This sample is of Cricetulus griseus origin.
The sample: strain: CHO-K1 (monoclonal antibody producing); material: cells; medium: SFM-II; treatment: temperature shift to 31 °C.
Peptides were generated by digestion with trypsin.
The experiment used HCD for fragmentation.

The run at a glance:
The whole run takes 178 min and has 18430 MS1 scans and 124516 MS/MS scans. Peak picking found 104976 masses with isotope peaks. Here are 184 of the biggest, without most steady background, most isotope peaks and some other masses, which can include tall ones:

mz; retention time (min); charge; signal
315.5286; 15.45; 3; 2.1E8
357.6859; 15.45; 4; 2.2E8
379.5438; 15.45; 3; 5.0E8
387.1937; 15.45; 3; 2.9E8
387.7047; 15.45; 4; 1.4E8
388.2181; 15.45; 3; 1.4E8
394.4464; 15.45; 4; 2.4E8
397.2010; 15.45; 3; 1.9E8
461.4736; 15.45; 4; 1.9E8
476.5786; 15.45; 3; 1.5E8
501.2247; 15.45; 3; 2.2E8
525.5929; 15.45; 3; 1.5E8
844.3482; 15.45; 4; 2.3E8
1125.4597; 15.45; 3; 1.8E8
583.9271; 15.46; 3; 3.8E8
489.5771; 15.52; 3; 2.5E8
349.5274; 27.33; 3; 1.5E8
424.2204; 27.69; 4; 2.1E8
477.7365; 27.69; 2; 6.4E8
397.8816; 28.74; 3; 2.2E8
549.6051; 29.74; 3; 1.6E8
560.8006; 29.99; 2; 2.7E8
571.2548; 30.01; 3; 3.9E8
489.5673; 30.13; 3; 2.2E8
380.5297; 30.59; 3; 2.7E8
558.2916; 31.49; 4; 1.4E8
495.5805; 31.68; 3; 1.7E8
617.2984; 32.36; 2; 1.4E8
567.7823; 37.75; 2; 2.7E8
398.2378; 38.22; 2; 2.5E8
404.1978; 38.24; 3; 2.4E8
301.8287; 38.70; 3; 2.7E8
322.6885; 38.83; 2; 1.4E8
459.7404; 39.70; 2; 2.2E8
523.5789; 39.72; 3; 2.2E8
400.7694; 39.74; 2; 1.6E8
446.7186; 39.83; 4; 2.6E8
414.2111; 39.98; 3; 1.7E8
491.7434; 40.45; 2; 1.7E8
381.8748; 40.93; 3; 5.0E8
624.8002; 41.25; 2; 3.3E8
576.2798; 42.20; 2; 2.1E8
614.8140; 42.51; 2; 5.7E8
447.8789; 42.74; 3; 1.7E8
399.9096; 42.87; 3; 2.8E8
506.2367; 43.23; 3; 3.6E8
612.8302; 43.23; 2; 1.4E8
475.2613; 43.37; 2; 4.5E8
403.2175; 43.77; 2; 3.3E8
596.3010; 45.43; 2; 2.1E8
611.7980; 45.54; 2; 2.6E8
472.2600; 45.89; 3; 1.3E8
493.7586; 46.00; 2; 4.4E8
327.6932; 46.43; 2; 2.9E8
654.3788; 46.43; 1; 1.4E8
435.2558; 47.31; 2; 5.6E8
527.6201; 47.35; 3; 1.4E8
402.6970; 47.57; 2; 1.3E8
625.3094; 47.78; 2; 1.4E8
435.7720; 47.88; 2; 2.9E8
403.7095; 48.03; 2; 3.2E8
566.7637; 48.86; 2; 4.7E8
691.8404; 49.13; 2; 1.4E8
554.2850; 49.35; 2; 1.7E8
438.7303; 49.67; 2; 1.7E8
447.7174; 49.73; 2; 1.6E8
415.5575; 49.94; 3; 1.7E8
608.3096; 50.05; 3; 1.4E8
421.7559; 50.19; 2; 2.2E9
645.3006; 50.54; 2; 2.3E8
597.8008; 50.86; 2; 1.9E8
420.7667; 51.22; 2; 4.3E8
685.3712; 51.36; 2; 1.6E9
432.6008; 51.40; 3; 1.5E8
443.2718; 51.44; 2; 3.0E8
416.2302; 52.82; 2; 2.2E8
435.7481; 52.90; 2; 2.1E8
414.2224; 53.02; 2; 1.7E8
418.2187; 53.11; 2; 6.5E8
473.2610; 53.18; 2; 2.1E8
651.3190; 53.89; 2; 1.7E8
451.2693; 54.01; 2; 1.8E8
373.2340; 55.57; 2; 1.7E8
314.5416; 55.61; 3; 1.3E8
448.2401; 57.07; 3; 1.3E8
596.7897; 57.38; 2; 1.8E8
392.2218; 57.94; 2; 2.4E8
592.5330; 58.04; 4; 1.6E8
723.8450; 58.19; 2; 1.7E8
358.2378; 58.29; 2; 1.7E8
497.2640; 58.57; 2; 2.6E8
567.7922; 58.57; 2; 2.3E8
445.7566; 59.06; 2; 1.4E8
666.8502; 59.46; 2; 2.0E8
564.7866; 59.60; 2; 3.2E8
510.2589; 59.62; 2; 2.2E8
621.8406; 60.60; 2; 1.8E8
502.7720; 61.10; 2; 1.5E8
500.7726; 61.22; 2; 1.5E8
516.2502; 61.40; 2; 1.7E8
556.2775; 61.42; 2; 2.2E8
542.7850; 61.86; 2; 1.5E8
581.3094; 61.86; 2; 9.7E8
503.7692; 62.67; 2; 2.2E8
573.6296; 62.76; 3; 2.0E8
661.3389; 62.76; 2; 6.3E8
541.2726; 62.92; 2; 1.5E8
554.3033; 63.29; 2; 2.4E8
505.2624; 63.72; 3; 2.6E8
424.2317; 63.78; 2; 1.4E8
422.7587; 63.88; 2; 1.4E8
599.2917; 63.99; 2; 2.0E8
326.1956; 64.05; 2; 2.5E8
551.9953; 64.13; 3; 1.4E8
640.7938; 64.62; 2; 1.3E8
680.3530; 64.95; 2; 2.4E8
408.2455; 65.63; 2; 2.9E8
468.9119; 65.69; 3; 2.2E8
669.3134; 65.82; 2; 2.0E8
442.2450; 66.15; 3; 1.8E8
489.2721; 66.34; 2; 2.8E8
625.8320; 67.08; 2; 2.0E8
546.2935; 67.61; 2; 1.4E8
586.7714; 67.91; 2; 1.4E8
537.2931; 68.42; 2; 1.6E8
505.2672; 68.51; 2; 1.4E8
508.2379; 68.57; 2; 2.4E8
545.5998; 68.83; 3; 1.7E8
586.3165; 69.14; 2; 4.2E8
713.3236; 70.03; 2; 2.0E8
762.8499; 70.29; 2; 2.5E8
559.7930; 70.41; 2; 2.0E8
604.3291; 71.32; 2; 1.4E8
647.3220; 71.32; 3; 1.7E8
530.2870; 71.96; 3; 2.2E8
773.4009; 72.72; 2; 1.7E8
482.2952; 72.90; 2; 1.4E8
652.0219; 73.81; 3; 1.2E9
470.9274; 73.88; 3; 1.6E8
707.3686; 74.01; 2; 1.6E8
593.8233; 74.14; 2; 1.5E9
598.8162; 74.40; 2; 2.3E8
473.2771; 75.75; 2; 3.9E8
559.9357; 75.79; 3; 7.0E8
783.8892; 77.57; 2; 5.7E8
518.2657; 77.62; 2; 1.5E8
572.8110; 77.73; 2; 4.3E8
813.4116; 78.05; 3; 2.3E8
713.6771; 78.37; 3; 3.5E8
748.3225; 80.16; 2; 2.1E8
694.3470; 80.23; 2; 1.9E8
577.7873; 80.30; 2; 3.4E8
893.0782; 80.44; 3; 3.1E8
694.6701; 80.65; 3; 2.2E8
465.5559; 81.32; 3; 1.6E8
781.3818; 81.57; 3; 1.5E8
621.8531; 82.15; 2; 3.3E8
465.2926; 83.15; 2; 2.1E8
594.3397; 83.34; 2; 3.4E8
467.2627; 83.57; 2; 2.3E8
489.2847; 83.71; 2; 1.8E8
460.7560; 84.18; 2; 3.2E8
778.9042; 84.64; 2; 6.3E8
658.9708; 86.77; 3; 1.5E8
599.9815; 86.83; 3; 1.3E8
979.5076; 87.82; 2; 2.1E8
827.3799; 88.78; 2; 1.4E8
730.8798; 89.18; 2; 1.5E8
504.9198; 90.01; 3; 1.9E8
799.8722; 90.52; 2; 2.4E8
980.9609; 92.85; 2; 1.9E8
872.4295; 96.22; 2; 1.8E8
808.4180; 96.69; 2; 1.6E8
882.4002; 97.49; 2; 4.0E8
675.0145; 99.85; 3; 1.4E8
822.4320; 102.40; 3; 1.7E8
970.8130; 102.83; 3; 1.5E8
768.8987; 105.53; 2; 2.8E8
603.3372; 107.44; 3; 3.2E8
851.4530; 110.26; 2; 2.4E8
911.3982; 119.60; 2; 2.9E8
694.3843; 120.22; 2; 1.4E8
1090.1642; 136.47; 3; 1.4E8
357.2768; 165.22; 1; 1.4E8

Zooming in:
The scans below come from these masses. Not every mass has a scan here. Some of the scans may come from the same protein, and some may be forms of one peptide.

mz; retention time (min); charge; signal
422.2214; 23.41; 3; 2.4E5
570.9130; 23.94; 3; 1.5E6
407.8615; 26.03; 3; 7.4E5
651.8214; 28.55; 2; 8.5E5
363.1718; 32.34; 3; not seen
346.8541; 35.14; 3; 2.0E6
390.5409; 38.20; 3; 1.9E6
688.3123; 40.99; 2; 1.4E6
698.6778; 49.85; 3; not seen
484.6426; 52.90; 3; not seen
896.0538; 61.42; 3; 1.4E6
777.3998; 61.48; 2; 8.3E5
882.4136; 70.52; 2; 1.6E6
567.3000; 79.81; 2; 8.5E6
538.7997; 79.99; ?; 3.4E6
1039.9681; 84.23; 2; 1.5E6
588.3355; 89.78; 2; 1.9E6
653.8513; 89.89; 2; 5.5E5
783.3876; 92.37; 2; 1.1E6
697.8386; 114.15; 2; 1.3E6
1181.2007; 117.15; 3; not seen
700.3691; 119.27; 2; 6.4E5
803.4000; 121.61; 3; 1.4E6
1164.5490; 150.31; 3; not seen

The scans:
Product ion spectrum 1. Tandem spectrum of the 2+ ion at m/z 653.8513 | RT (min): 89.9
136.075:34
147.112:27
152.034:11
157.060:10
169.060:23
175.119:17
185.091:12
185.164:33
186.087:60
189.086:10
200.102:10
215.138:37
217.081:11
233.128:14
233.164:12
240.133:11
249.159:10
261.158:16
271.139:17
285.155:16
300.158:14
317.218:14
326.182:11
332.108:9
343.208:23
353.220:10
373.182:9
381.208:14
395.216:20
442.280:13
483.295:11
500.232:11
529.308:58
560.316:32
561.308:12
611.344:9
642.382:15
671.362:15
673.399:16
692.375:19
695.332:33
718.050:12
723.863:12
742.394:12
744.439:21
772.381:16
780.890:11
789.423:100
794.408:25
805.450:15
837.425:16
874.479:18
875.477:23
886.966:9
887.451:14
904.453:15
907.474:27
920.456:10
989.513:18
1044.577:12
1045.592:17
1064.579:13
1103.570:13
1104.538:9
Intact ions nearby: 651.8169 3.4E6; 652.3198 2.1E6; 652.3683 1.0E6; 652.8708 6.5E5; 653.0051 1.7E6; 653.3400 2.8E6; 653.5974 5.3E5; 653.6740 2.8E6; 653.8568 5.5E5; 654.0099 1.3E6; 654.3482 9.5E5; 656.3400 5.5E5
Matched peaks: no ion series assigned
Match: unassigned

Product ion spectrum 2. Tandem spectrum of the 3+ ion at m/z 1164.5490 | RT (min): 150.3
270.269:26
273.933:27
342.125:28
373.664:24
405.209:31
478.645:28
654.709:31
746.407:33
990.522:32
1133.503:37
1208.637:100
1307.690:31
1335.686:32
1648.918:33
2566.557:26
Matched peaks:
m/z 405.209: y3 +TER
m/z 746.407: y6 +VEI
m/z 990.522: y8 +ML
m/z 1208.637: y10 +FA
m/z 1307.690: y11 +V
Match: MLATGEC(+57.02)TPEDLC(+57.02)FSLQETVFAMLVEITER isolated at M+1, probability 60%
Source protein: N(6)-L-threonylcarbamoyladenine synthase (Osgep, A0A9J7J5G8), if the peptide is right

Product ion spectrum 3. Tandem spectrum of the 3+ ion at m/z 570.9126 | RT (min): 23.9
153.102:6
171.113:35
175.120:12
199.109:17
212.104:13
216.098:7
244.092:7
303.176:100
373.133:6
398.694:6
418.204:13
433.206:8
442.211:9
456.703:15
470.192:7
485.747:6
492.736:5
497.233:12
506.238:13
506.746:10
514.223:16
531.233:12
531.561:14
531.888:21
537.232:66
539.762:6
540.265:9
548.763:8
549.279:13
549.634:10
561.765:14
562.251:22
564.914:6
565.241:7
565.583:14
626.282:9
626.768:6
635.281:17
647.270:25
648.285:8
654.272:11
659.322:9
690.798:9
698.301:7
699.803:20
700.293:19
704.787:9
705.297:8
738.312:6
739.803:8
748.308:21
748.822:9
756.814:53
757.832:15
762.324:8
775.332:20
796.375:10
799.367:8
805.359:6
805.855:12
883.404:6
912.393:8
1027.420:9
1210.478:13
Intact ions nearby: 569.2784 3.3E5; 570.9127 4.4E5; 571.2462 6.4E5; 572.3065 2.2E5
Matched peaks:
m/z 175.120: y1 +R
m/z 303.176: y2 +Q
m/z 418.204: y3 +D
m/z 647.270: y5 +ND
m/z 775.332: y6 +Q
m/z 912.393: y7 +H
m/z 456.703: y7 2+
m/z 1027.420: y8 +D
m/z 514.223: y8 2+
m/z 635.281: y10 2+ +EI
m/z 699.803: y11 2+ +E
m/z 756.814: y12 2+ +N
m/z 805.359: y13 2+ +P
m/z 537.232: y13 3+
m/z 199.109: b2 +TP
m/z 704.787: b12 2+
m/z 562.251: y9-NH3 2+
m/z 626.282: y10-H2O 2+
m/z 626.768: y10-NH3 2+
m/z 690.798: y11-H2O 2+
m/z 748.308: y12-NH3 2+
m/z 171.113: a2
m/z 564.914: parent-H2O 3+
m/z 565.241: parent-NH3 3+
m/z 212.104: PN internal
m/z 216.098: NE-CO internal
m/z 244.092: NE internal
m/z 470.192: PNEE internal
m/z 698.301: PNEEID internal
m/z 805.855: y13 2+ isotope
Match: TPNEEIDHQNDDQR, probability 99%
Source protein: Dedicator of cytokinesis 7 (Dock7, A0A8C2MF64)

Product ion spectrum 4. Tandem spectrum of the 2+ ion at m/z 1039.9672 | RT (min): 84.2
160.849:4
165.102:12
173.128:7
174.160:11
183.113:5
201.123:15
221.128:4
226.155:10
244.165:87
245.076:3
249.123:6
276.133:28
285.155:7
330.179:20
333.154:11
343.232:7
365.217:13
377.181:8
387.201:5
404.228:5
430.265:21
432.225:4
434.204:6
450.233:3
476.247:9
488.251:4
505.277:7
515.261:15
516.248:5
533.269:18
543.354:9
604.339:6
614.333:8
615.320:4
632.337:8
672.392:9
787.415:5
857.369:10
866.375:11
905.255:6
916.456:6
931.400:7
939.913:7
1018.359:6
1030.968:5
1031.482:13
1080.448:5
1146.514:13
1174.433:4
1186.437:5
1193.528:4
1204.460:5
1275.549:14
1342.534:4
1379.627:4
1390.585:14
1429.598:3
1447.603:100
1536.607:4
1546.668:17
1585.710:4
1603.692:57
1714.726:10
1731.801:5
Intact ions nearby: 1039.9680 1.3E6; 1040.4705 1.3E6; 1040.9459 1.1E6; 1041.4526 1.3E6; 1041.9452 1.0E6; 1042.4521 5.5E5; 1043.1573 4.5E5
Matched peaks:
m/z 244.165: y2 +PK
m/z 343.232: y3 +V
m/z 430.265: y4 +S
m/z 543.354: y5 +I
m/z 672.392: y6 +E
m/z 787.415: y7 +D
m/z 916.456: y8 +E
m/z 1031.482: y9 +D
m/z 516.248: y9 2+
m/z 1146.514: y10 +D
m/z 1275.549: y11 +E
m/z 1390.585: y12 +D
m/z 1447.603: y13 +G
m/z 1546.668: y14 +V
m/z 1603.692: y15 +G
m/z 866.375: y16 2+ +Q
m/z 939.913: y17 2+ +F
m/z 201.123: b2 +VT
m/z 476.247: b4 +FQ
m/z 533.269: b5 +G
m/z 632.337: b6 +V
m/z 1536.607: b14
m/z 226.155: y2-H2O
m/z 1429.598: y13-H2O
m/z 1714.726: y16-NH3
m/z 857.369: y16-H2O 2+
m/z 931.400: y17-NH3 2+
m/z 183.113: b2-H2O
m/z 330.179: b3-H2O
m/z 515.261: b5-H2O
m/z 614.333: b6-H2O
m/z 615.320: b6-NH3
m/z 173.128: a2
m/z 505.277: a5
m/z 604.339: a6
m/z 1030.968: parent-H2O 2+
m/z 221.128: TF-CO internal
m/z 245.076: DE internal
m/z 249.123: TF internal
m/z 276.133: FQ internal
m/z 285.155: QGV internal
m/z 333.154: FQG internal
m/z 377.181: TFQ internal
m/z 432.225: FQGV internal
m/z 434.204: TFQG internal
Match: VTFQGVGDEDDEDEISVPK, probability 99%
Source protein: CD2 antigen cytoplasmic tail-binding protein 2 (Cd2bp2, G3IN68)

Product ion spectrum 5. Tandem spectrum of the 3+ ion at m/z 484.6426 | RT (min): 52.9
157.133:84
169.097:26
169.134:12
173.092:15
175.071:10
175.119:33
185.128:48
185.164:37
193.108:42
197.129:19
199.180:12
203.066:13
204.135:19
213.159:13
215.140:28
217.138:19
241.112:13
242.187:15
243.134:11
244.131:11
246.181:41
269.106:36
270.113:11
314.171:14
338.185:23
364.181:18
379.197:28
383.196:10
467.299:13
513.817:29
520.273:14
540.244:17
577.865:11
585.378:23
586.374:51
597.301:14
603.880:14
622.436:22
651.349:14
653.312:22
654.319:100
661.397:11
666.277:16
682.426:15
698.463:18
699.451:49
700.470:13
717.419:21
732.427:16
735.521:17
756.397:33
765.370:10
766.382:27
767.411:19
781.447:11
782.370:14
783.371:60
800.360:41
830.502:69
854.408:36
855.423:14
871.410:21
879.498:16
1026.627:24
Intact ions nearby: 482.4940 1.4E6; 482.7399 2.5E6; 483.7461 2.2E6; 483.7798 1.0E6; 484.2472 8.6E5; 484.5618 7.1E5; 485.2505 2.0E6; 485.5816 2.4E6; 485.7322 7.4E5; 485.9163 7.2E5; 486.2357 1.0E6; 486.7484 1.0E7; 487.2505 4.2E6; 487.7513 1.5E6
Matched peaks:
m/z 246.181: y2 +VK
m/z 717.419: y6
m/z 830.502: y7 +I
m/z 1026.627: y9 +PV
m/z 513.817: y9 2+
m/z 577.865: y10 2+ +K
m/z 185.128: b2 +AI
m/z 622.436: b6
m/z 735.521: b7 +I
m/z 603.880: b11 2+
m/z 157.133: a2
Match: AIIKPVIIDKDVK, probability 99%
Source protein: Leucine zipper protein 1 (Luzp1, A0A3L7I8J7)

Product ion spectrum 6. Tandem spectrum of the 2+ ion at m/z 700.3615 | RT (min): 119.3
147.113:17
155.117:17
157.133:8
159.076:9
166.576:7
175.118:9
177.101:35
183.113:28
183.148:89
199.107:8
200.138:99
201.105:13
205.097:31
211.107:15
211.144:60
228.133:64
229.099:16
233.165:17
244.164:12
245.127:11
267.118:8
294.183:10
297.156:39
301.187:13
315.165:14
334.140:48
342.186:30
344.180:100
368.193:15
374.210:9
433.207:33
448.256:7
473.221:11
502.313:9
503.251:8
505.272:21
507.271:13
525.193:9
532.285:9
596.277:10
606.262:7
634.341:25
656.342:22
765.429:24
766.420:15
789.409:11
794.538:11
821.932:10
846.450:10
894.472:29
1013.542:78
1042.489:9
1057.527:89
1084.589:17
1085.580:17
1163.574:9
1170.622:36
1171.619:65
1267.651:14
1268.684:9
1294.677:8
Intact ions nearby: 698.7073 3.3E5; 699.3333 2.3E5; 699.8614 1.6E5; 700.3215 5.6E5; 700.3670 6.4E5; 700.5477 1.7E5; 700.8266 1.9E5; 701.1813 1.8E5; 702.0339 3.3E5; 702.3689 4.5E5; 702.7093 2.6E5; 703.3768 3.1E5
Matched peaks:
m/z 147.113: y1 +K
m/z 244.164: y2 +P
m/z 301.187: y3 +G
m/z 448.256: y4 +F
m/z 505.272: y5 +G
m/z 765.429: y7 +FL
m/z 894.472: y8 +E
m/z 1057.527: y9 +Y
m/z 1170.622: y10 +I
m/z 1267.651: y11 +P
m/z 634.341: y11 2+
m/z 229.099: b2 +MP
m/z 342.186: b3 +I
m/z 201.105: a2
m/z 374.210: PIY internal
m/z 503.251: PIYE internal
m/z 1171.619: y10 isotope
Match: MPIYEFLGFGPK isolated at M+1, probability 99%
Source protein: Cytochrome P450 (LOC100771066, A0A9J7FKJ9)

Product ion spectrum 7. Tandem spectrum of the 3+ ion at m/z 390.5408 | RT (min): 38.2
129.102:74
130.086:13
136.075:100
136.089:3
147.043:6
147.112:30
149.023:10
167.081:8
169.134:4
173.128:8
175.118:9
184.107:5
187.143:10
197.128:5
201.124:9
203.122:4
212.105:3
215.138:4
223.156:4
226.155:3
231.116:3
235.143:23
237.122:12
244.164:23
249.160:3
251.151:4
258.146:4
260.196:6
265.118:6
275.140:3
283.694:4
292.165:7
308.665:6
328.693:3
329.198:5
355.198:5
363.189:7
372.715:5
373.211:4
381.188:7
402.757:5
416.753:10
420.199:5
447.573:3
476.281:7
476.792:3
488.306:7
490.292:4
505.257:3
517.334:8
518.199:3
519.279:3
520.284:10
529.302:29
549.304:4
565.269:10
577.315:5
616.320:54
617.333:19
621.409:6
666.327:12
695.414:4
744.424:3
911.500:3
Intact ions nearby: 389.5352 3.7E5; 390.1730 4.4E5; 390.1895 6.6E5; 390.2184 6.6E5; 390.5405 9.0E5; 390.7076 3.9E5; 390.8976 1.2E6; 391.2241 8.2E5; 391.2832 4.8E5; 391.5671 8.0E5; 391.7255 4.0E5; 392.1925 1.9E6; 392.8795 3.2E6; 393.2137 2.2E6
Matched peaks:
m/z 175.118: y1 +R
m/z 420.199: y3 +MN
m/z 519.279: y4 +V
m/z 616.320: y5 +P
m/z 308.665: y5 2+
m/z 744.424: y6 +K
m/z 372.715: y6 2+
m/z 235.143: a2
m/z 136.075: Imm-Y
Match: YVYKPVMNR, probability 98%
Source protein: Arginyl-tRNA--protein transferase 1 (Ate1, A0A8C2MA08)

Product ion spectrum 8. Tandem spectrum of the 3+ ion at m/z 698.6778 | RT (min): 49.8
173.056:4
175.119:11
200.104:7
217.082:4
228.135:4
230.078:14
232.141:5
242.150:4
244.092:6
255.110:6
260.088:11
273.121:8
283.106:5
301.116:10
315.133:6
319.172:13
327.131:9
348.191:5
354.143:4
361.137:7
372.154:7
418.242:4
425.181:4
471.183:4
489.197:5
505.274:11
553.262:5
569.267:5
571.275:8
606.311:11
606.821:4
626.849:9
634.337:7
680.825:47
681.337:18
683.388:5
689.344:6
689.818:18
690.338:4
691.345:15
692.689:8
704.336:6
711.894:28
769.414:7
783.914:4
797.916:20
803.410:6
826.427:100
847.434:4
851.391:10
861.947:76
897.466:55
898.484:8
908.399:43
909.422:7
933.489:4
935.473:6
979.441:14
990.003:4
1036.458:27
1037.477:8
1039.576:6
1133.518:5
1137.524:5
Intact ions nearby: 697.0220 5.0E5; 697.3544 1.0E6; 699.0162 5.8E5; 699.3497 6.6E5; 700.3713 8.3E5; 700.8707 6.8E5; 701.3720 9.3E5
Matched peaks:
m/z 175.119: y1 +R
m/z 626.849: y12 2+
m/z 683.388: y13 2+ +L
m/z 711.894: y14 2+ +G
m/z 769.414: y15 2+ +D
m/z 797.916: y16 2+ +G
m/z 826.427: y17 2+ +G
m/z 861.947: y18 2+ +A
m/z 897.466: y19 2+ +A
m/z 173.056: b2 +GD
m/z 230.078: b3 +G
m/z 301.116: b4 +A
m/z 372.154: b5 +A
m/z 283.106: b4-H2O
m/z 354.143: b5-H2O
m/z 425.181: b6-H2O
m/z 1037.477: b13-H2O
m/z 273.121: a4
m/z 692.689: parent-H2O 3+
m/z 200.104: GAA internal
m/z 228.135: GLG internal
m/z 244.092: DGA internal
m/z 315.133: DGAA internal
Match: GDGAAAGGDGLGRPLGPTPSQSR, probability 99%
Source protein: Solute carrier family 12 member 2 isoform X2 (Slc12a2, A0A8C2MVG7)

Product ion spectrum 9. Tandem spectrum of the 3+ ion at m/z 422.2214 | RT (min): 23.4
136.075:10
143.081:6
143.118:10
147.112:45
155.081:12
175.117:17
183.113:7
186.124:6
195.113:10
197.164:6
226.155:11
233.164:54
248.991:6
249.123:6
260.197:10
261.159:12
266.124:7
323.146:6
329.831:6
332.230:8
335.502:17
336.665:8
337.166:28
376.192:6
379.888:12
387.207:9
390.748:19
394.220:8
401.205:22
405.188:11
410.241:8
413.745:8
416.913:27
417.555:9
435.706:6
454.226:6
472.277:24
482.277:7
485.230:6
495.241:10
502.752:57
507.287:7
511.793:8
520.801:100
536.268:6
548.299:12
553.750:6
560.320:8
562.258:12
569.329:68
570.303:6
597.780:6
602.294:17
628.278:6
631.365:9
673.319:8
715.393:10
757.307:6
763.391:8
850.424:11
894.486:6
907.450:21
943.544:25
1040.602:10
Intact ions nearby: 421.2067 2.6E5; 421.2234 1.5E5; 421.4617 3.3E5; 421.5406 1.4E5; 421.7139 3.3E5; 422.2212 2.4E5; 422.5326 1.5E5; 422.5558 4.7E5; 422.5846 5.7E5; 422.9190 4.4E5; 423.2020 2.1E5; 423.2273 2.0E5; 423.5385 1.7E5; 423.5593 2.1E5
Matched peaks:
m/z 147.112: y1 +K
m/z 332.230: y3 +GK
m/z 548.299: y5 +SE
m/z 763.391: y7 +SQ
m/z 850.424: y8 +S
m/z 907.450: y9 +G
m/z 454.226: y9 2+
m/z 502.752: y10 2+ +P
m/z 335.502: y10 3+
m/z 261.159: b2 +FL
m/z 233.164: a2
Match: FLPGSSQSEGKK, probability 99%
Source protein: Leucine zipper protein 1 (Luzp1, A0A3L7I8J7)

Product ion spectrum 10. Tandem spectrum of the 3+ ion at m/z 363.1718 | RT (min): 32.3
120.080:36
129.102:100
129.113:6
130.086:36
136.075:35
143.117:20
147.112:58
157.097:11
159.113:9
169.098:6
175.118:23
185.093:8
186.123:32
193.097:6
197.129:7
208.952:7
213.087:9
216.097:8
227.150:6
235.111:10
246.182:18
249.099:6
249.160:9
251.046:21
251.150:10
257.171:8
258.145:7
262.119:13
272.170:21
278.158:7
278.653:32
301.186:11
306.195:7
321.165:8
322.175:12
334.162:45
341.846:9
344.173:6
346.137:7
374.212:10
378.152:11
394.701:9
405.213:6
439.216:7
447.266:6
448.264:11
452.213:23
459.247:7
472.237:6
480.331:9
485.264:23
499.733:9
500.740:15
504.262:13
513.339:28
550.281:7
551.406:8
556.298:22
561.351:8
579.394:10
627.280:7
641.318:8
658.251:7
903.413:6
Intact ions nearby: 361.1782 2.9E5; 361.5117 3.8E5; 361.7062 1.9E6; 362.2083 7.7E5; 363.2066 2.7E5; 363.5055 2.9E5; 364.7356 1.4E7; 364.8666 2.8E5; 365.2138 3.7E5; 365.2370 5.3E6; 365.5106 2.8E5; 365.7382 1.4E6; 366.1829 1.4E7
Matched peaks:
m/z 147.112: y1 +K
m/z 246.182: y2 +V
m/z 504.262: y4 +EE
m/z 641.318: y5 +H
m/z 321.165: y5 2+
m/z 394.701: y6 2+ +F
m/z 903.413: y7 +D
m/z 452.213: y7 2+
m/z 500.740: y8 2+ +P
m/z 334.162: y8 3+
m/z 185.093: b2 +SP
m/z 129.102: y1-H2O
m/z 130.086: y1-NH3
m/z 157.097: a2
m/z 120.080: Imm-F
Match: SPDFHEEVK, probability 99%
Source protein: Dedicator of cytokinesis 7 (Dock7, A0A8C2MF64)

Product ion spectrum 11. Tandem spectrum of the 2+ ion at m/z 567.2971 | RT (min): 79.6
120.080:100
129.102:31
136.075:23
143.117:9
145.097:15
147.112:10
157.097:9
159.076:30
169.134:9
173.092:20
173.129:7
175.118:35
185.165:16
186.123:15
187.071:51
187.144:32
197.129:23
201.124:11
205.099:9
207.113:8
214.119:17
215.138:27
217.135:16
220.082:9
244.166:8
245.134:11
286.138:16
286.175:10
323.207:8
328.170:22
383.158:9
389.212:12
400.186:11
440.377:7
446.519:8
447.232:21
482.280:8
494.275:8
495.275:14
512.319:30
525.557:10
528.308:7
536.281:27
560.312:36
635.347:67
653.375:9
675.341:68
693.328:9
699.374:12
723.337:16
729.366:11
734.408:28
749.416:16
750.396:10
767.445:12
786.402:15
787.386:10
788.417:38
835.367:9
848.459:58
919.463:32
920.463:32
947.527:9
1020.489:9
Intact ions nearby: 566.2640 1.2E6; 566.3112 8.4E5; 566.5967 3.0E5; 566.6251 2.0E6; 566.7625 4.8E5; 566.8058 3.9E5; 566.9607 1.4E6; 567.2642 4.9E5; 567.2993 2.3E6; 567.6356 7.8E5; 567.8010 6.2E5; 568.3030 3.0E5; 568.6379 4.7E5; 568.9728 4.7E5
Matched peaks:
m/z 175.118: y1 +R
m/z 389.212: y3 +VD
m/z 536.281: y4 +F
m/z 635.347: y5 +V
m/z 848.459: y7 +NV
m/z 947.527: y8 +V
m/z 187.071: b2 +DA
m/z 286.138: b3 +V
m/z 400.186: b4 +N
m/z 383.158: b4-NH3
m/z 159.076: a2
m/z 120.080: Imm-F
Match: DAVNVVFVDR, probability 99%
Source protein: Ferredoxin-2, mitochondrial (Fdx2, A0A9J7FUD2)
Probably mixed in: LTMLDIASNR (2+), giving b2 215.138, y4 447.232, y5 560.312, y6 675.341, y7 788.417, y8 919.463

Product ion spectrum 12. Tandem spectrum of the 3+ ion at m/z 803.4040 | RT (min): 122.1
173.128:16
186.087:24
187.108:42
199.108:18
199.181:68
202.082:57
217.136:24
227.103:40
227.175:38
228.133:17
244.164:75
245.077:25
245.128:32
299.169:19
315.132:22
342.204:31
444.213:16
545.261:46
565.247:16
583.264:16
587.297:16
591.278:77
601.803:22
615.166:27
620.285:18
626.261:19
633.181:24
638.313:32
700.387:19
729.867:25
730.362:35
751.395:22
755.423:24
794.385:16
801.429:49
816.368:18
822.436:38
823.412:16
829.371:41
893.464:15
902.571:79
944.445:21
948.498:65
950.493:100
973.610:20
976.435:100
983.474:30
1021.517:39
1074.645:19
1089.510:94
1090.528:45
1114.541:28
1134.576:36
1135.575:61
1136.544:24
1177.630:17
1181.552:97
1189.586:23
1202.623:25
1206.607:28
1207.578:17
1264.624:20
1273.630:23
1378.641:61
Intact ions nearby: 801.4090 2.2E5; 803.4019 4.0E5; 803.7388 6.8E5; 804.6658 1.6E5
Matched peaks:
m/z 638.313: y5
m/z 751.395: y6 +L
m/z 822.436: y7 +A
m/z 893.464: y8 +A
m/z 950.493: y9 +G
m/z 1021.517: y10 +A
m/z 1135.575: y11 +N
m/z 1206.607: y12 +A
m/z 829.371: b7
m/z 976.435: b8 +F
m/z 1089.510: b9 +L
m/z 545.261: b9 2+
m/z 1202.623: b10 +L
m/z 601.803: b10 2+
m/z 1273.630: b11 +A
m/z 729.867: b13 2+ +NA
m/z 1189.586: y12-NH3
m/z 299.169: LAN internal
Match: LREDDEAFLLANAGAALSQFEK, probability 99%
Source protein: Protein LZIC (Lzic, A0A8C2LVC8)
Probably mixed in: LLDEWFTLDEVPK (2+), giving b2 227.175, y2 244.164, b3 342.204, y6 700.387, y7 801.429, y8 948.498, y9 1134.576, y11 1378.641

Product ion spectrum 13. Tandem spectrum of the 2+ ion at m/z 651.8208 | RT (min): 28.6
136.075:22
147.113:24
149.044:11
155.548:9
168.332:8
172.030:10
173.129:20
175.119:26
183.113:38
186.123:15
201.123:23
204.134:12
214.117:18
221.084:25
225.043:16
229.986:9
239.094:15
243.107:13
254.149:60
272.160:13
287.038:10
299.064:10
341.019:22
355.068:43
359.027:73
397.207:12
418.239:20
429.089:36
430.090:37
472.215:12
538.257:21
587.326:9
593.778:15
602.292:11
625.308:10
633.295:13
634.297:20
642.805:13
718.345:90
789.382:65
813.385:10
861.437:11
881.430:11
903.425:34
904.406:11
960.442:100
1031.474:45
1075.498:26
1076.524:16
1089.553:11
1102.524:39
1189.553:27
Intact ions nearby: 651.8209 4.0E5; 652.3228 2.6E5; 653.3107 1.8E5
Matched peaks:
m/z 175.119: y1 +R
m/z 418.239: y4 +SGV
m/z 718.345: y7 +GNE
m/z 789.382: y8 +A
m/z 903.425: y9 +N
m/z 960.442: y10 +G
m/z 1102.524: y12 +AA
m/z 1189.553: y13 +S
m/z 201.123: b2 +IS
m/z 272.160: b3 +A
m/z 472.215: y10-NH3 2+
m/z 183.113: b2-H2O
m/z 254.149: b3-H2O
m/z 173.129: a2
m/z 243.107: AGN internal
Match: ISAAGNAGNESGVR, probability 99%
Source protein: Interferon-induced helicase C domain-containing protein 1 (Ifih1, G3HZV6)

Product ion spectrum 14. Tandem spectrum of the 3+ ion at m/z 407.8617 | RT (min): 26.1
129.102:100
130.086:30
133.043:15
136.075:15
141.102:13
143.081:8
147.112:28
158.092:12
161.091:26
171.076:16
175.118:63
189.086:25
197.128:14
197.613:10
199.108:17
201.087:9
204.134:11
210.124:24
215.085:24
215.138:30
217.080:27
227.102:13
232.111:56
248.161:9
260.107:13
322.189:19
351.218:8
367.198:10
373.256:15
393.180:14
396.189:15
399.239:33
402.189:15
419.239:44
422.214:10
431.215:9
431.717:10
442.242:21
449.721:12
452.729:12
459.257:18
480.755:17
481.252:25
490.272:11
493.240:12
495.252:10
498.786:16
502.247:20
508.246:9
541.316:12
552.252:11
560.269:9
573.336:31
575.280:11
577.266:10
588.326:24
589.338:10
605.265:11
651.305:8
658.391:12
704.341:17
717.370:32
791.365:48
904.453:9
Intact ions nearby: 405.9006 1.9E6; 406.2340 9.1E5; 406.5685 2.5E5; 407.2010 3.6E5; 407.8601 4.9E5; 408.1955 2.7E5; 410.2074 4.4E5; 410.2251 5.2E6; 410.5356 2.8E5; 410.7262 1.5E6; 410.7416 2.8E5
Matched peaks:
m/z 147.112: y1 +K
m/z 204.134: y2 +G
m/z 367.198: y3 +Y
m/z 704.341: y6 +EAH
m/z 791.365: y7 +S
m/z 396.189: y7 2+
m/z 904.453: y8 +I
m/z 452.729: y8 2+
m/z 189.086: b2 +TS
m/z 431.215: b4 +EI
m/z 129.102: y1-H2O
m/z 130.086: y1-NH3
m/z 508.246: y9-H2O 2+
m/z 552.252: y10-NH3 2+
m/z 171.076: b2-H2O
m/z 161.091: a2
m/z 402.189: parent-NH3 3+
m/z 136.075: Imm-Y
Match: TSEISEAHYGK, probability 99%
Source protein: Leucine zipper protein 1 (Luzp1, A0A3L7I8J7)

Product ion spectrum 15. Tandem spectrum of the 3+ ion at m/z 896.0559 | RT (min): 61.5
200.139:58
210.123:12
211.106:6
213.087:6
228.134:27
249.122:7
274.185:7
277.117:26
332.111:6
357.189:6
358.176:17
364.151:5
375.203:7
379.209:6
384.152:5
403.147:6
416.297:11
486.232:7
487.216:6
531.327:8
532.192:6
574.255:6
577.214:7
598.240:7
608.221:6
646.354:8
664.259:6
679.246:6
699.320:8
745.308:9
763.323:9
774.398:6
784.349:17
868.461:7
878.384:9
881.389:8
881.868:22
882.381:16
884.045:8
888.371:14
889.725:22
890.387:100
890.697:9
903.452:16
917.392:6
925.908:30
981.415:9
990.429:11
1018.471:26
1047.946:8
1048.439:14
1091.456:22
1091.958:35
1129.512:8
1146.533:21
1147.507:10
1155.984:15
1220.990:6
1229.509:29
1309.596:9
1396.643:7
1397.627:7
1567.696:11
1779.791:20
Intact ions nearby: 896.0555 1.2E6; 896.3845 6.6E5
Matched peaks:
m/z 416.297: y3 +LKR
m/z 531.327: y4 +D
m/z 646.354: y5 +D
m/z 774.398: y6 +Q
m/z 903.452: y7 +E
m/z 1018.471: y8 +D
m/z 1146.533: y9 +Q
m/z 1309.596: y10 +Y
m/z 1396.643: y11 +S
m/z 1567.696: y13 +GN
m/z 784.349: y13 2+
m/z 1779.791: y15 +PD
m/z 890.387: y15 2+
m/z 925.908: y16 2+ +A
m/z 990.429: y17 2+ +E
m/z 1047.946: y18 2+ +D
m/z 1091.456: y19 2+ +S
m/z 1155.984: y20 2+ +E
m/z 1229.509: y21 2+ +F
m/z 228.134: b2 +QV
m/z 375.203: b3 +F
m/z 1129.512: y9-NH3
m/z 881.389: y15-H2O 2+
m/z 881.868: y15-NH3 2+
m/z 917.392: y16-NH3 2+
m/z 981.415: y17-H2O 2+
m/z 1220.990: y21-NH3 2+
m/z 210.123: b2-H2O
m/z 211.106: b2-NH3
m/z 357.189: b3-H2O
m/z 358.176: b3-NH3
m/z 486.232: b4-H2O
m/z 487.216: b4-NH3
m/z 574.255: b5-NH3
m/z 888.371: b8-H2O
m/z 200.139: a2
m/z 889.725: parent-H2O 3+
m/z 213.087: PD internal
m/z 249.122: FE-CO internal
m/z 277.117: FE internal
m/z 364.151: FES internal
m/z 384.152: PDGN internal
m/z 403.147: SDEA internal
m/z 1091.958: y19 2+ isotope
Match: QVFESDEAPDGNSYQDEQDDLKR isolated at M+1, probability 99%
Source protein: Dedicator of cytokinesis 7 (Dock7, A0A8C2MF64)

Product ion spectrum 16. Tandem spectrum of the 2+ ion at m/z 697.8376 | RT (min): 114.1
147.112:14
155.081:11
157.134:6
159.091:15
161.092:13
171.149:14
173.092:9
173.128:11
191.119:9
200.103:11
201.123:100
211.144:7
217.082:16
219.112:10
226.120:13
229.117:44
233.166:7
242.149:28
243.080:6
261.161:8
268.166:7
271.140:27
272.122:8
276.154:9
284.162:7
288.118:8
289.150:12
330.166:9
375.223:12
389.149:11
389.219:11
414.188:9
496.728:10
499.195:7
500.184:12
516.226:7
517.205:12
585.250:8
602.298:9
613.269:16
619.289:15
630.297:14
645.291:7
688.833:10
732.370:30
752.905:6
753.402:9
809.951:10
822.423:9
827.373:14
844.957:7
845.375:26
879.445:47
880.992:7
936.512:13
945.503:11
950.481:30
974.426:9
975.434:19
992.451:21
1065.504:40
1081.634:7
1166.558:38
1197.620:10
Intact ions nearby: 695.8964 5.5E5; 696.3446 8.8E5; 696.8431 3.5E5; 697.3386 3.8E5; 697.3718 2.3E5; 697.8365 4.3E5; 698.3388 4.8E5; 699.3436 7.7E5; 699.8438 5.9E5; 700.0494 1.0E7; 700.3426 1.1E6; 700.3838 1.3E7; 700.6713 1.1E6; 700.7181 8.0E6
Matched peaks:
m/z 147.112: y1 +K
m/z 276.154: y2 +E
m/z 375.223: y3 +V
m/z 619.289: y5 +DE
m/z 732.370: y6 +L
m/z 879.445: y7 +F
m/z 950.481: y8 +A
m/z 1065.504: y9 +D
m/z 1166.558: y10 +T
m/z 229.117: b2 +DL
m/z 330.166: b3 +T
m/z 516.226: b5 +DA
m/z 645.291: b6-H2O
m/z 201.123: a2
m/z 688.833: parent-H2O 2+
m/z 191.119: AF-CO internal
m/z 217.082: TD internal
m/z 219.112: AF internal
m/z 233.166: FL-CO internal
m/z 261.161: FL internal
m/z 288.118: TDA internal
Match: DLTDAFLDEVEK, probability 99%
Source protein: Cytochrome P450 (LOC100771066, A0A9J7FKJ9)

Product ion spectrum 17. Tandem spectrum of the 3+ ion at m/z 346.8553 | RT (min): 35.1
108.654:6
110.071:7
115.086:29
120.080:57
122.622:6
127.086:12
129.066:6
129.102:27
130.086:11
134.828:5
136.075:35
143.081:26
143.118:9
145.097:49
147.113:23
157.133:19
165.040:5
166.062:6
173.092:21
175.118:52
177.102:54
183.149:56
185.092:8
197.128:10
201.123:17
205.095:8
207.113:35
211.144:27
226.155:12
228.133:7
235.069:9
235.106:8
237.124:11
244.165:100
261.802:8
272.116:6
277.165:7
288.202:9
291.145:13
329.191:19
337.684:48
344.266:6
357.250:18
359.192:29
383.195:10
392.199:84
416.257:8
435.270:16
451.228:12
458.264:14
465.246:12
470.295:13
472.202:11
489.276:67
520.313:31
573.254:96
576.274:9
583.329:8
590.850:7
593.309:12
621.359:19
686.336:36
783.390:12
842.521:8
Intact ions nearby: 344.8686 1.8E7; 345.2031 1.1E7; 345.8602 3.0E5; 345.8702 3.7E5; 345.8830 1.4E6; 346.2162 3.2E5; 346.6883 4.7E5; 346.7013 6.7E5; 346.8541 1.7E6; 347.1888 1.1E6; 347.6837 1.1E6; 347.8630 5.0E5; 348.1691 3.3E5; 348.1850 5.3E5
Matched peaks:
m/z 175.118: y1 +R
m/z 472.202: y3 +C(+57.02)H
m/z 573.254: y4 +T
m/z 686.336: y5 +I
m/z 783.390: y6 +P
m/z 392.199: y6 2+
m/z 261.802: y6 3+
m/z 143.081: b2 +AA
m/z 383.195: y6-H2O 2+
m/z 115.086: a2
m/z 110.071: Imm-H
Match: AALPITC(+57.02)HR, probability 99%
Source protein: Dedicator of cytokinesis 7 (Dock7, A0A8C2MF64)

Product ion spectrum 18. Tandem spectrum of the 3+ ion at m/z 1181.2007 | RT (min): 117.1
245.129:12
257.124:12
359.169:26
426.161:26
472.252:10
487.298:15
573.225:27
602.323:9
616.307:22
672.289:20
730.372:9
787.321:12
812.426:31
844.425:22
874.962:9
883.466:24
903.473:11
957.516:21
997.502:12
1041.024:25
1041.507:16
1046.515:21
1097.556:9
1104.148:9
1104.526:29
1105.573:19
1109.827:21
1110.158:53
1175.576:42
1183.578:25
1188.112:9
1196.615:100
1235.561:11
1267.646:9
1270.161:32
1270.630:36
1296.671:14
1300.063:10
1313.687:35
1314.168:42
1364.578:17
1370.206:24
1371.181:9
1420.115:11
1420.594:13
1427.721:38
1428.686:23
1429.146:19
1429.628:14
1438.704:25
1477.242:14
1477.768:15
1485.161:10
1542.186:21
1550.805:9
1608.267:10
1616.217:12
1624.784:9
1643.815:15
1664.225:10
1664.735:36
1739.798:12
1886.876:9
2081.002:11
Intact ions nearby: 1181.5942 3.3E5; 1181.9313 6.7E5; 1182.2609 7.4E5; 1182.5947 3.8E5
Matched peaks:
m/z 487.298: y4
m/z 602.323: y5 +D
m/z 730.372: y6 +Q
m/z 844.425: y7 +N
m/z 957.516: y8 +L
m/z 1267.646: y10 +YF
m/z 1438.704: y12 +GN
m/z 1624.784: y14 +AD
m/z 1739.798: y15 +D
m/z 1886.876: y16 +F
m/z 1235.561: y21 2+
m/z 1300.063: y22 2+ +E
m/z 1364.578: y23 2+ +E
m/z 1485.161: y25 2+ +LQ
m/z 1542.186: y26 2+ +N
m/z 1664.225: y28 2+ +PF
m/z 1109.827: y28 3+
m/z 1420.115: y24-NH3 2+
m/z 1110.158: y28 3+ isotope
m/z 1664.735: y28 2+ isotope
Match: ITPFNLQEEMEEGHFDADGNYFLNQDAQIR, probability 99%
Source protein: CD2 antigen cytoplasmic tail-binding protein 2 (Cd2bp2, G3IN68)

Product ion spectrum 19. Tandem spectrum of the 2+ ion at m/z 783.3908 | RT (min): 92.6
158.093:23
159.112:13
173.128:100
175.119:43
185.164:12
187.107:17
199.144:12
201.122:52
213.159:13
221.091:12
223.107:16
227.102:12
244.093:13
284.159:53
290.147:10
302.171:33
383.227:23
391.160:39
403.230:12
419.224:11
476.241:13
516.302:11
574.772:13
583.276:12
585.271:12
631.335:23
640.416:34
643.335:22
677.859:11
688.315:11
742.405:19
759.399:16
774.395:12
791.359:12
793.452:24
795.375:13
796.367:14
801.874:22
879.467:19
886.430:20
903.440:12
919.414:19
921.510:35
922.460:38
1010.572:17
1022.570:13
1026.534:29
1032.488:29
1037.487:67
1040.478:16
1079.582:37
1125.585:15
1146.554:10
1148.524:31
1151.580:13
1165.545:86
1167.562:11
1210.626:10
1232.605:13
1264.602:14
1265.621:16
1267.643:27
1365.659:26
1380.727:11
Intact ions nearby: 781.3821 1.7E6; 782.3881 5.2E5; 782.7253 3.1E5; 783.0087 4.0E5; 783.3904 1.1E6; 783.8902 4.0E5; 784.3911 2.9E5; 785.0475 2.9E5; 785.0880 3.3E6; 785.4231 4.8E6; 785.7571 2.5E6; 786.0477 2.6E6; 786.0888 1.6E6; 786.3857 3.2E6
Matched peaks:
m/z 175.119: y1 +R
m/z 290.147: y2 +D
m/z 403.230: y3 +I
m/z 631.335: y5 +DL
m/z 759.399: y6 +Q
m/z 922.460: y7 +Y
m/z 1037.487: y8 +D
m/z 1165.545: y9 +Q
m/z 583.276: y9 2+
m/z 1264.602: y10 +V
m/z 1365.659: y11 +T
m/z 201.122: b2 +SL
m/z 302.171: b3 +T
m/z 158.093: y1-NH3
m/z 1148.524: y9-NH3
m/z 284.159: b3-H2O
m/z 383.227: b4-H2O
m/z 173.128: a2
m/z 774.395: parent-H2O 2+
m/z 244.093: QD internal
Match: SLTVQDYQDLIDR, probability 99%
Source protein: Arginyl-tRNA--protein transferase 1 (Ate1, A0A8C2MA08)

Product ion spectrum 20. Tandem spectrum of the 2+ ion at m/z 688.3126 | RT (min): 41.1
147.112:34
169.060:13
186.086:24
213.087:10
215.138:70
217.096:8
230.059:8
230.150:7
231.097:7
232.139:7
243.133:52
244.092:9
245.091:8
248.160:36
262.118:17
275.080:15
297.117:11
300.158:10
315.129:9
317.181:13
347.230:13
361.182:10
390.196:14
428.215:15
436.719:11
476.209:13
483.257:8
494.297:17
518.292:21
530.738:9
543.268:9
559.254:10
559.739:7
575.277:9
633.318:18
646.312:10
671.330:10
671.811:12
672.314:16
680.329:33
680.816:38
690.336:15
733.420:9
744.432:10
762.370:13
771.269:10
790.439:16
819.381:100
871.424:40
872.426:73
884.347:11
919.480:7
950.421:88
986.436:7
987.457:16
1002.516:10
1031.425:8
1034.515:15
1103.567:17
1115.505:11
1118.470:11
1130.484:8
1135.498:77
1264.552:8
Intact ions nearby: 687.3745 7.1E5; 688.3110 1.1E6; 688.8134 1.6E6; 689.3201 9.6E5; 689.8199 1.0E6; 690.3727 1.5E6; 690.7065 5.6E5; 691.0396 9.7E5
Matched peaks:
m/z 232.139: y2 +GR
m/z 361.182: y3 +E
m/z 476.209: y4 +D
m/z 575.277: y5 +V
m/z 646.312: y6 +A
m/z 871.424: y8 +PQ
m/z 262.118: b2 +FN
m/z 245.091: b2-NH3
Match: FNQDPQAVDEGR, probability 90%
Source protein: Arginyl-tRNA--protein transferase 1 (Ate1, A0A8C2MA08)

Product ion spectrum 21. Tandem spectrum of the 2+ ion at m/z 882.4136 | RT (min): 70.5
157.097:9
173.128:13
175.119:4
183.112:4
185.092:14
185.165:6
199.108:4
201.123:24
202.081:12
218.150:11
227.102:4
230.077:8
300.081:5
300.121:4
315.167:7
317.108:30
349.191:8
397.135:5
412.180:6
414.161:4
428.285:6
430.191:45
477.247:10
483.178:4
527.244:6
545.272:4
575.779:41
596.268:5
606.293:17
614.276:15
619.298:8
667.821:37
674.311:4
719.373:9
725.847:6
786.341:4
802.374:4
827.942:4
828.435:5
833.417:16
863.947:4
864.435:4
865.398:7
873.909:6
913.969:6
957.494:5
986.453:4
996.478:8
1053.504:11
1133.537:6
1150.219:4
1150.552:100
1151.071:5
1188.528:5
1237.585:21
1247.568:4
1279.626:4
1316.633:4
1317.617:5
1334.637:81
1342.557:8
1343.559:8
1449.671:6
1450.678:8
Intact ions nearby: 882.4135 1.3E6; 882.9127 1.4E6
Matched peaks:
m/z 218.150: y2 +AK
m/z 349.191: y3 +M
m/z 477.247: y4 +Q
m/z 606.293: y5 +E
m/z 719.373: y6 +I
m/z 833.417: y7 +N
m/z 996.478: y8 +Y
m/z 1053.504: y9 +G
m/z 1150.552: y10 +P
m/z 575.779: y10 2+
m/z 1237.585: y11 +S
m/z 619.298: y11 2+
m/z 1334.637: y12 +P
m/z 667.821: y12 2+
m/z 1449.671: y13 +D
m/z 201.123: b2 +IS
m/z 315.167: b3 +N
m/z 430.191: b4 +D
m/z 527.244: b5 +P
m/z 614.276: b6 +S
m/z 1316.633: y12-H2O
m/z 1317.617: y12-NH3
m/z 183.112: b2-H2O
m/z 412.180: b4-H2O
m/z 596.268: b6-H2O
m/z 173.128: a2
m/z 873.909: parent-NH3 2+
m/z 157.097: PS-CO internal
m/z 185.092: PS internal
m/z 202.081: SN internal
m/z 230.077: ND internal
m/z 317.108: SND internal
m/z 414.161: SNDP internal
m/z 545.272: PGYNI internal
m/z 674.311: PGYNIE internal
m/z 1450.678: y13 isotope
Match: ISNDPSPGYNIEQMAK, probability 99%
Source protein: N(6)-L-threonylcarbamoyladenine synthase (Osgep, A0A9J7J5G8)

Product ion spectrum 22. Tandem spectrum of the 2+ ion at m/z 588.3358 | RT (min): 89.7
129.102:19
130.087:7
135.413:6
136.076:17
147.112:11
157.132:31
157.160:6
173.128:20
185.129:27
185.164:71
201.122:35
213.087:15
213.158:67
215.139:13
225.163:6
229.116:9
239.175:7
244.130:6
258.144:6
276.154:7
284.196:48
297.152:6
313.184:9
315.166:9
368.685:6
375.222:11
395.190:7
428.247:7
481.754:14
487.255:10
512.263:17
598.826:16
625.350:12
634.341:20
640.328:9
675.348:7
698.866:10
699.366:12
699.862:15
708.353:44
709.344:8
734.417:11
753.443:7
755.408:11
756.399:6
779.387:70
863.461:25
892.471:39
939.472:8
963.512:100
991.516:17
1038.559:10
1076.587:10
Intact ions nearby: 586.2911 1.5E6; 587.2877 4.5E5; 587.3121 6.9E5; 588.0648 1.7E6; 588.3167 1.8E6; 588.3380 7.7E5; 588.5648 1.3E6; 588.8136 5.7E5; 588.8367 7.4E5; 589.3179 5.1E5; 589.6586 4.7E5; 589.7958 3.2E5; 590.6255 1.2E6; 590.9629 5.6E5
Matched peaks:
m/z 147.112: y1 +K
m/z 276.154: y2 +E
m/z 375.222: y3 +V
m/z 708.353: y6 +GFE
m/z 779.387: y7 +A
m/z 892.471: y8 +L
m/z 963.512: y9 +A
m/z 1076.587: y10 +L
m/z 213.158: b2 +VL
m/z 284.196: b3 +A
m/z 129.102: y1-H2O
m/z 130.087: y1-NH3
m/z 258.144: y2-H2O
m/z 185.164: a2
m/z 157.132: LA-CO internal
m/z 185.129: LA internal
m/z 229.116: EV internal
m/z 313.184: ALAG internal
Match: VLALAGFEVEK, probability 99%
Source protein: Protein LZIC (Lzic, A0A8C2LVC8)
Probably mixed in: ISVGAPDLSLEASEGGIKLPHMK (4+), giving b2 201.122, b5 428.247, y4 512.263, y5 625.350, b7 640.328, y6 753.443

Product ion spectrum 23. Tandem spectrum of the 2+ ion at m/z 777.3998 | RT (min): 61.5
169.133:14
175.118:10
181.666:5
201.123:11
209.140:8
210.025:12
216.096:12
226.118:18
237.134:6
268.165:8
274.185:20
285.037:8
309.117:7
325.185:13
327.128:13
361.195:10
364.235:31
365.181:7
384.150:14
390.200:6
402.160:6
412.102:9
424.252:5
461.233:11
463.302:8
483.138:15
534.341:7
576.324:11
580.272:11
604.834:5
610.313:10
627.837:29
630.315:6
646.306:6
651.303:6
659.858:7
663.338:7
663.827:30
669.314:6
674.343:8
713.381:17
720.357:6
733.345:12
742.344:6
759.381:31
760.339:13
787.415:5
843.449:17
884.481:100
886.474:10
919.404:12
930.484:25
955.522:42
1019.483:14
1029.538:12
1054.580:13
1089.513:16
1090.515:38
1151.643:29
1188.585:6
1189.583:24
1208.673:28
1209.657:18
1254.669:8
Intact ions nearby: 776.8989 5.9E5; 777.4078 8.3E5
Matched peaks:
m/z 390.200: y3 +DQK
m/z 461.233: y4 +A
m/z 674.343: y6 +NV
m/z 787.415: y7 +L
m/z 884.481: y8 +P
m/z 955.522: y9 +A
m/z 1054.580: y10 +V
m/z 1151.643: y11 +P
m/z 576.324: y11 2+
m/z 1208.673: y12 +G
m/z 604.834: y12 2+
m/z 402.160: b4
m/z 669.314: b7 +PVA
m/z 659.858: y13-H2O 2+
m/z 327.128: b3-H2O
m/z 384.150: b4-H2O
m/z 580.272: b6-H2O
m/z 651.303: b7-H2O
m/z 268.165: PVA internal
m/z 325.185: PLN internal
m/z 424.252: PLNV internal
Match: ESQGPVAPLNVADQK isolated at M+1, probability 99%
Source protein: Solute carrier family 12 member 2 isoform X2 (Slc12a2, A0A8C2MVG7)

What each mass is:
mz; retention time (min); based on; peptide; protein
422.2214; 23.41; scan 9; FLPGSSQSEGKK; Luzp1
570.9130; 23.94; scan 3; TPNEEIDHQNDDQR; Dock7
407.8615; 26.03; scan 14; TSEISEAHYGK; Luzp1
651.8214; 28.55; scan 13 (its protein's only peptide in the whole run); ISAAGNAGNESGVR; Ifih1 (rests on one peptide)
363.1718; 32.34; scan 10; SPDFHEEVK; Dock7
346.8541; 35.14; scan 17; AALPITC(+57.02)HR; Dock7
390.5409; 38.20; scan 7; YVYKPVMNR; Ate1
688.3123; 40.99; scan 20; FNQDPQAVDEGR; Ate1
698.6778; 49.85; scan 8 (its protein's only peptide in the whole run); GDGAAAGGDGLGRPLGPTPSQSR; Slc12a2 (rests on one peptide)
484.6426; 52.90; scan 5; AIIKPVIIDKDVK; Luzp1
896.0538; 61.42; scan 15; QVFESDEAPDGNSYQDEQDDLKR isolated at M+1; Dock7
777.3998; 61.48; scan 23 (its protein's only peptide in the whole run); ESQGPVAPLNVADQK isolated at M+1; Slc12a2 (rests on one peptide)
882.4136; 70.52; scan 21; ISNDPSPGYNIEQMAK; Osgep
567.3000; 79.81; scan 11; DAVNVVFVDR; Fdx2
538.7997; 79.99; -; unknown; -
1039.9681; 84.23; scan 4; VTFQGVGDEDDEDEISVPK; Cd2bp2
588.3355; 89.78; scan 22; VLALAGFEVEK; Lzic
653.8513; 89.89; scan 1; unknown; -
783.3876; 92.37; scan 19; SLTVQDYQDLIDR; Ate1
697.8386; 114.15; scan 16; DLTDAFLDEVEK; Cytochrome P450 (A0A9J7FKJ9)
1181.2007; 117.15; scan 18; ITPFNLQEEMEEGHFDADGNYFLNQDAQIR; Cd2bp2
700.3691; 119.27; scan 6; MPIYEFLGFGPK isolated at M+1; Cytochrome P450 (A0A9J7FKJ9)
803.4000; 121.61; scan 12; LREDDEAFLLANAGAALSQFEK; Lzic
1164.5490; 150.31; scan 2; MLATGEC(+57.02)TPEDLC(+57.02)FSLQETVFAMLVEITER isolated at M+1 (uncertain); Osgep, if the peptide is right

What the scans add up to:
- Scans 3, 10, 15 and 17: 4 peptides of Dedicator of cytokinesis 7 (Dock7, A0A8C2MF64). These scans cover residues 156-178, 214-227, 625-633 and 2109-2117 of its 2130 residues.
- Scans 4 and 18: 2 peptides of CD2 antigen cytoplasmic tail-binding protein 2 (Cd2bp2, G3IN68). These scans cover residues 6-24 and 86-115 of its 341 residues.
- Scans 5, 9 and 14: 3 peptides of Leucine zipper protein 1 (Luzp1, A0A3L7I8J7). These scans cover residues 455-466, 530-540 and 752-764 of its 1069 residues.
- Scans 6 and 16: 2 peptides of Cytochrome P450 (LOC100771066, A0A9J7FKJ9). These scans cover residues 107-118 and 273-284 of its 504 residues.
- Scans 7, 19 and 20: 3 peptides of Arginyl-tRNA--protein transferase 1 (Ate1, A0A8C2MA08). These scans cover residues 41-53, 61-69 and 497-508 of its 563 residues.
- Scans 8 and 23: 2 peptides of Solute carrier family 12 member 2 isoform X2 (Slc12a2, A0A8C2MVG7). These scans cover residues 54-76 and 978-992 of its 1197 residues.
- Scans 12 and 22: 2 peptides of Protein LZIC (Lzic, A0A8C2LVC8). These scans cover residues 145-166 and 177-187 of its 190 residues.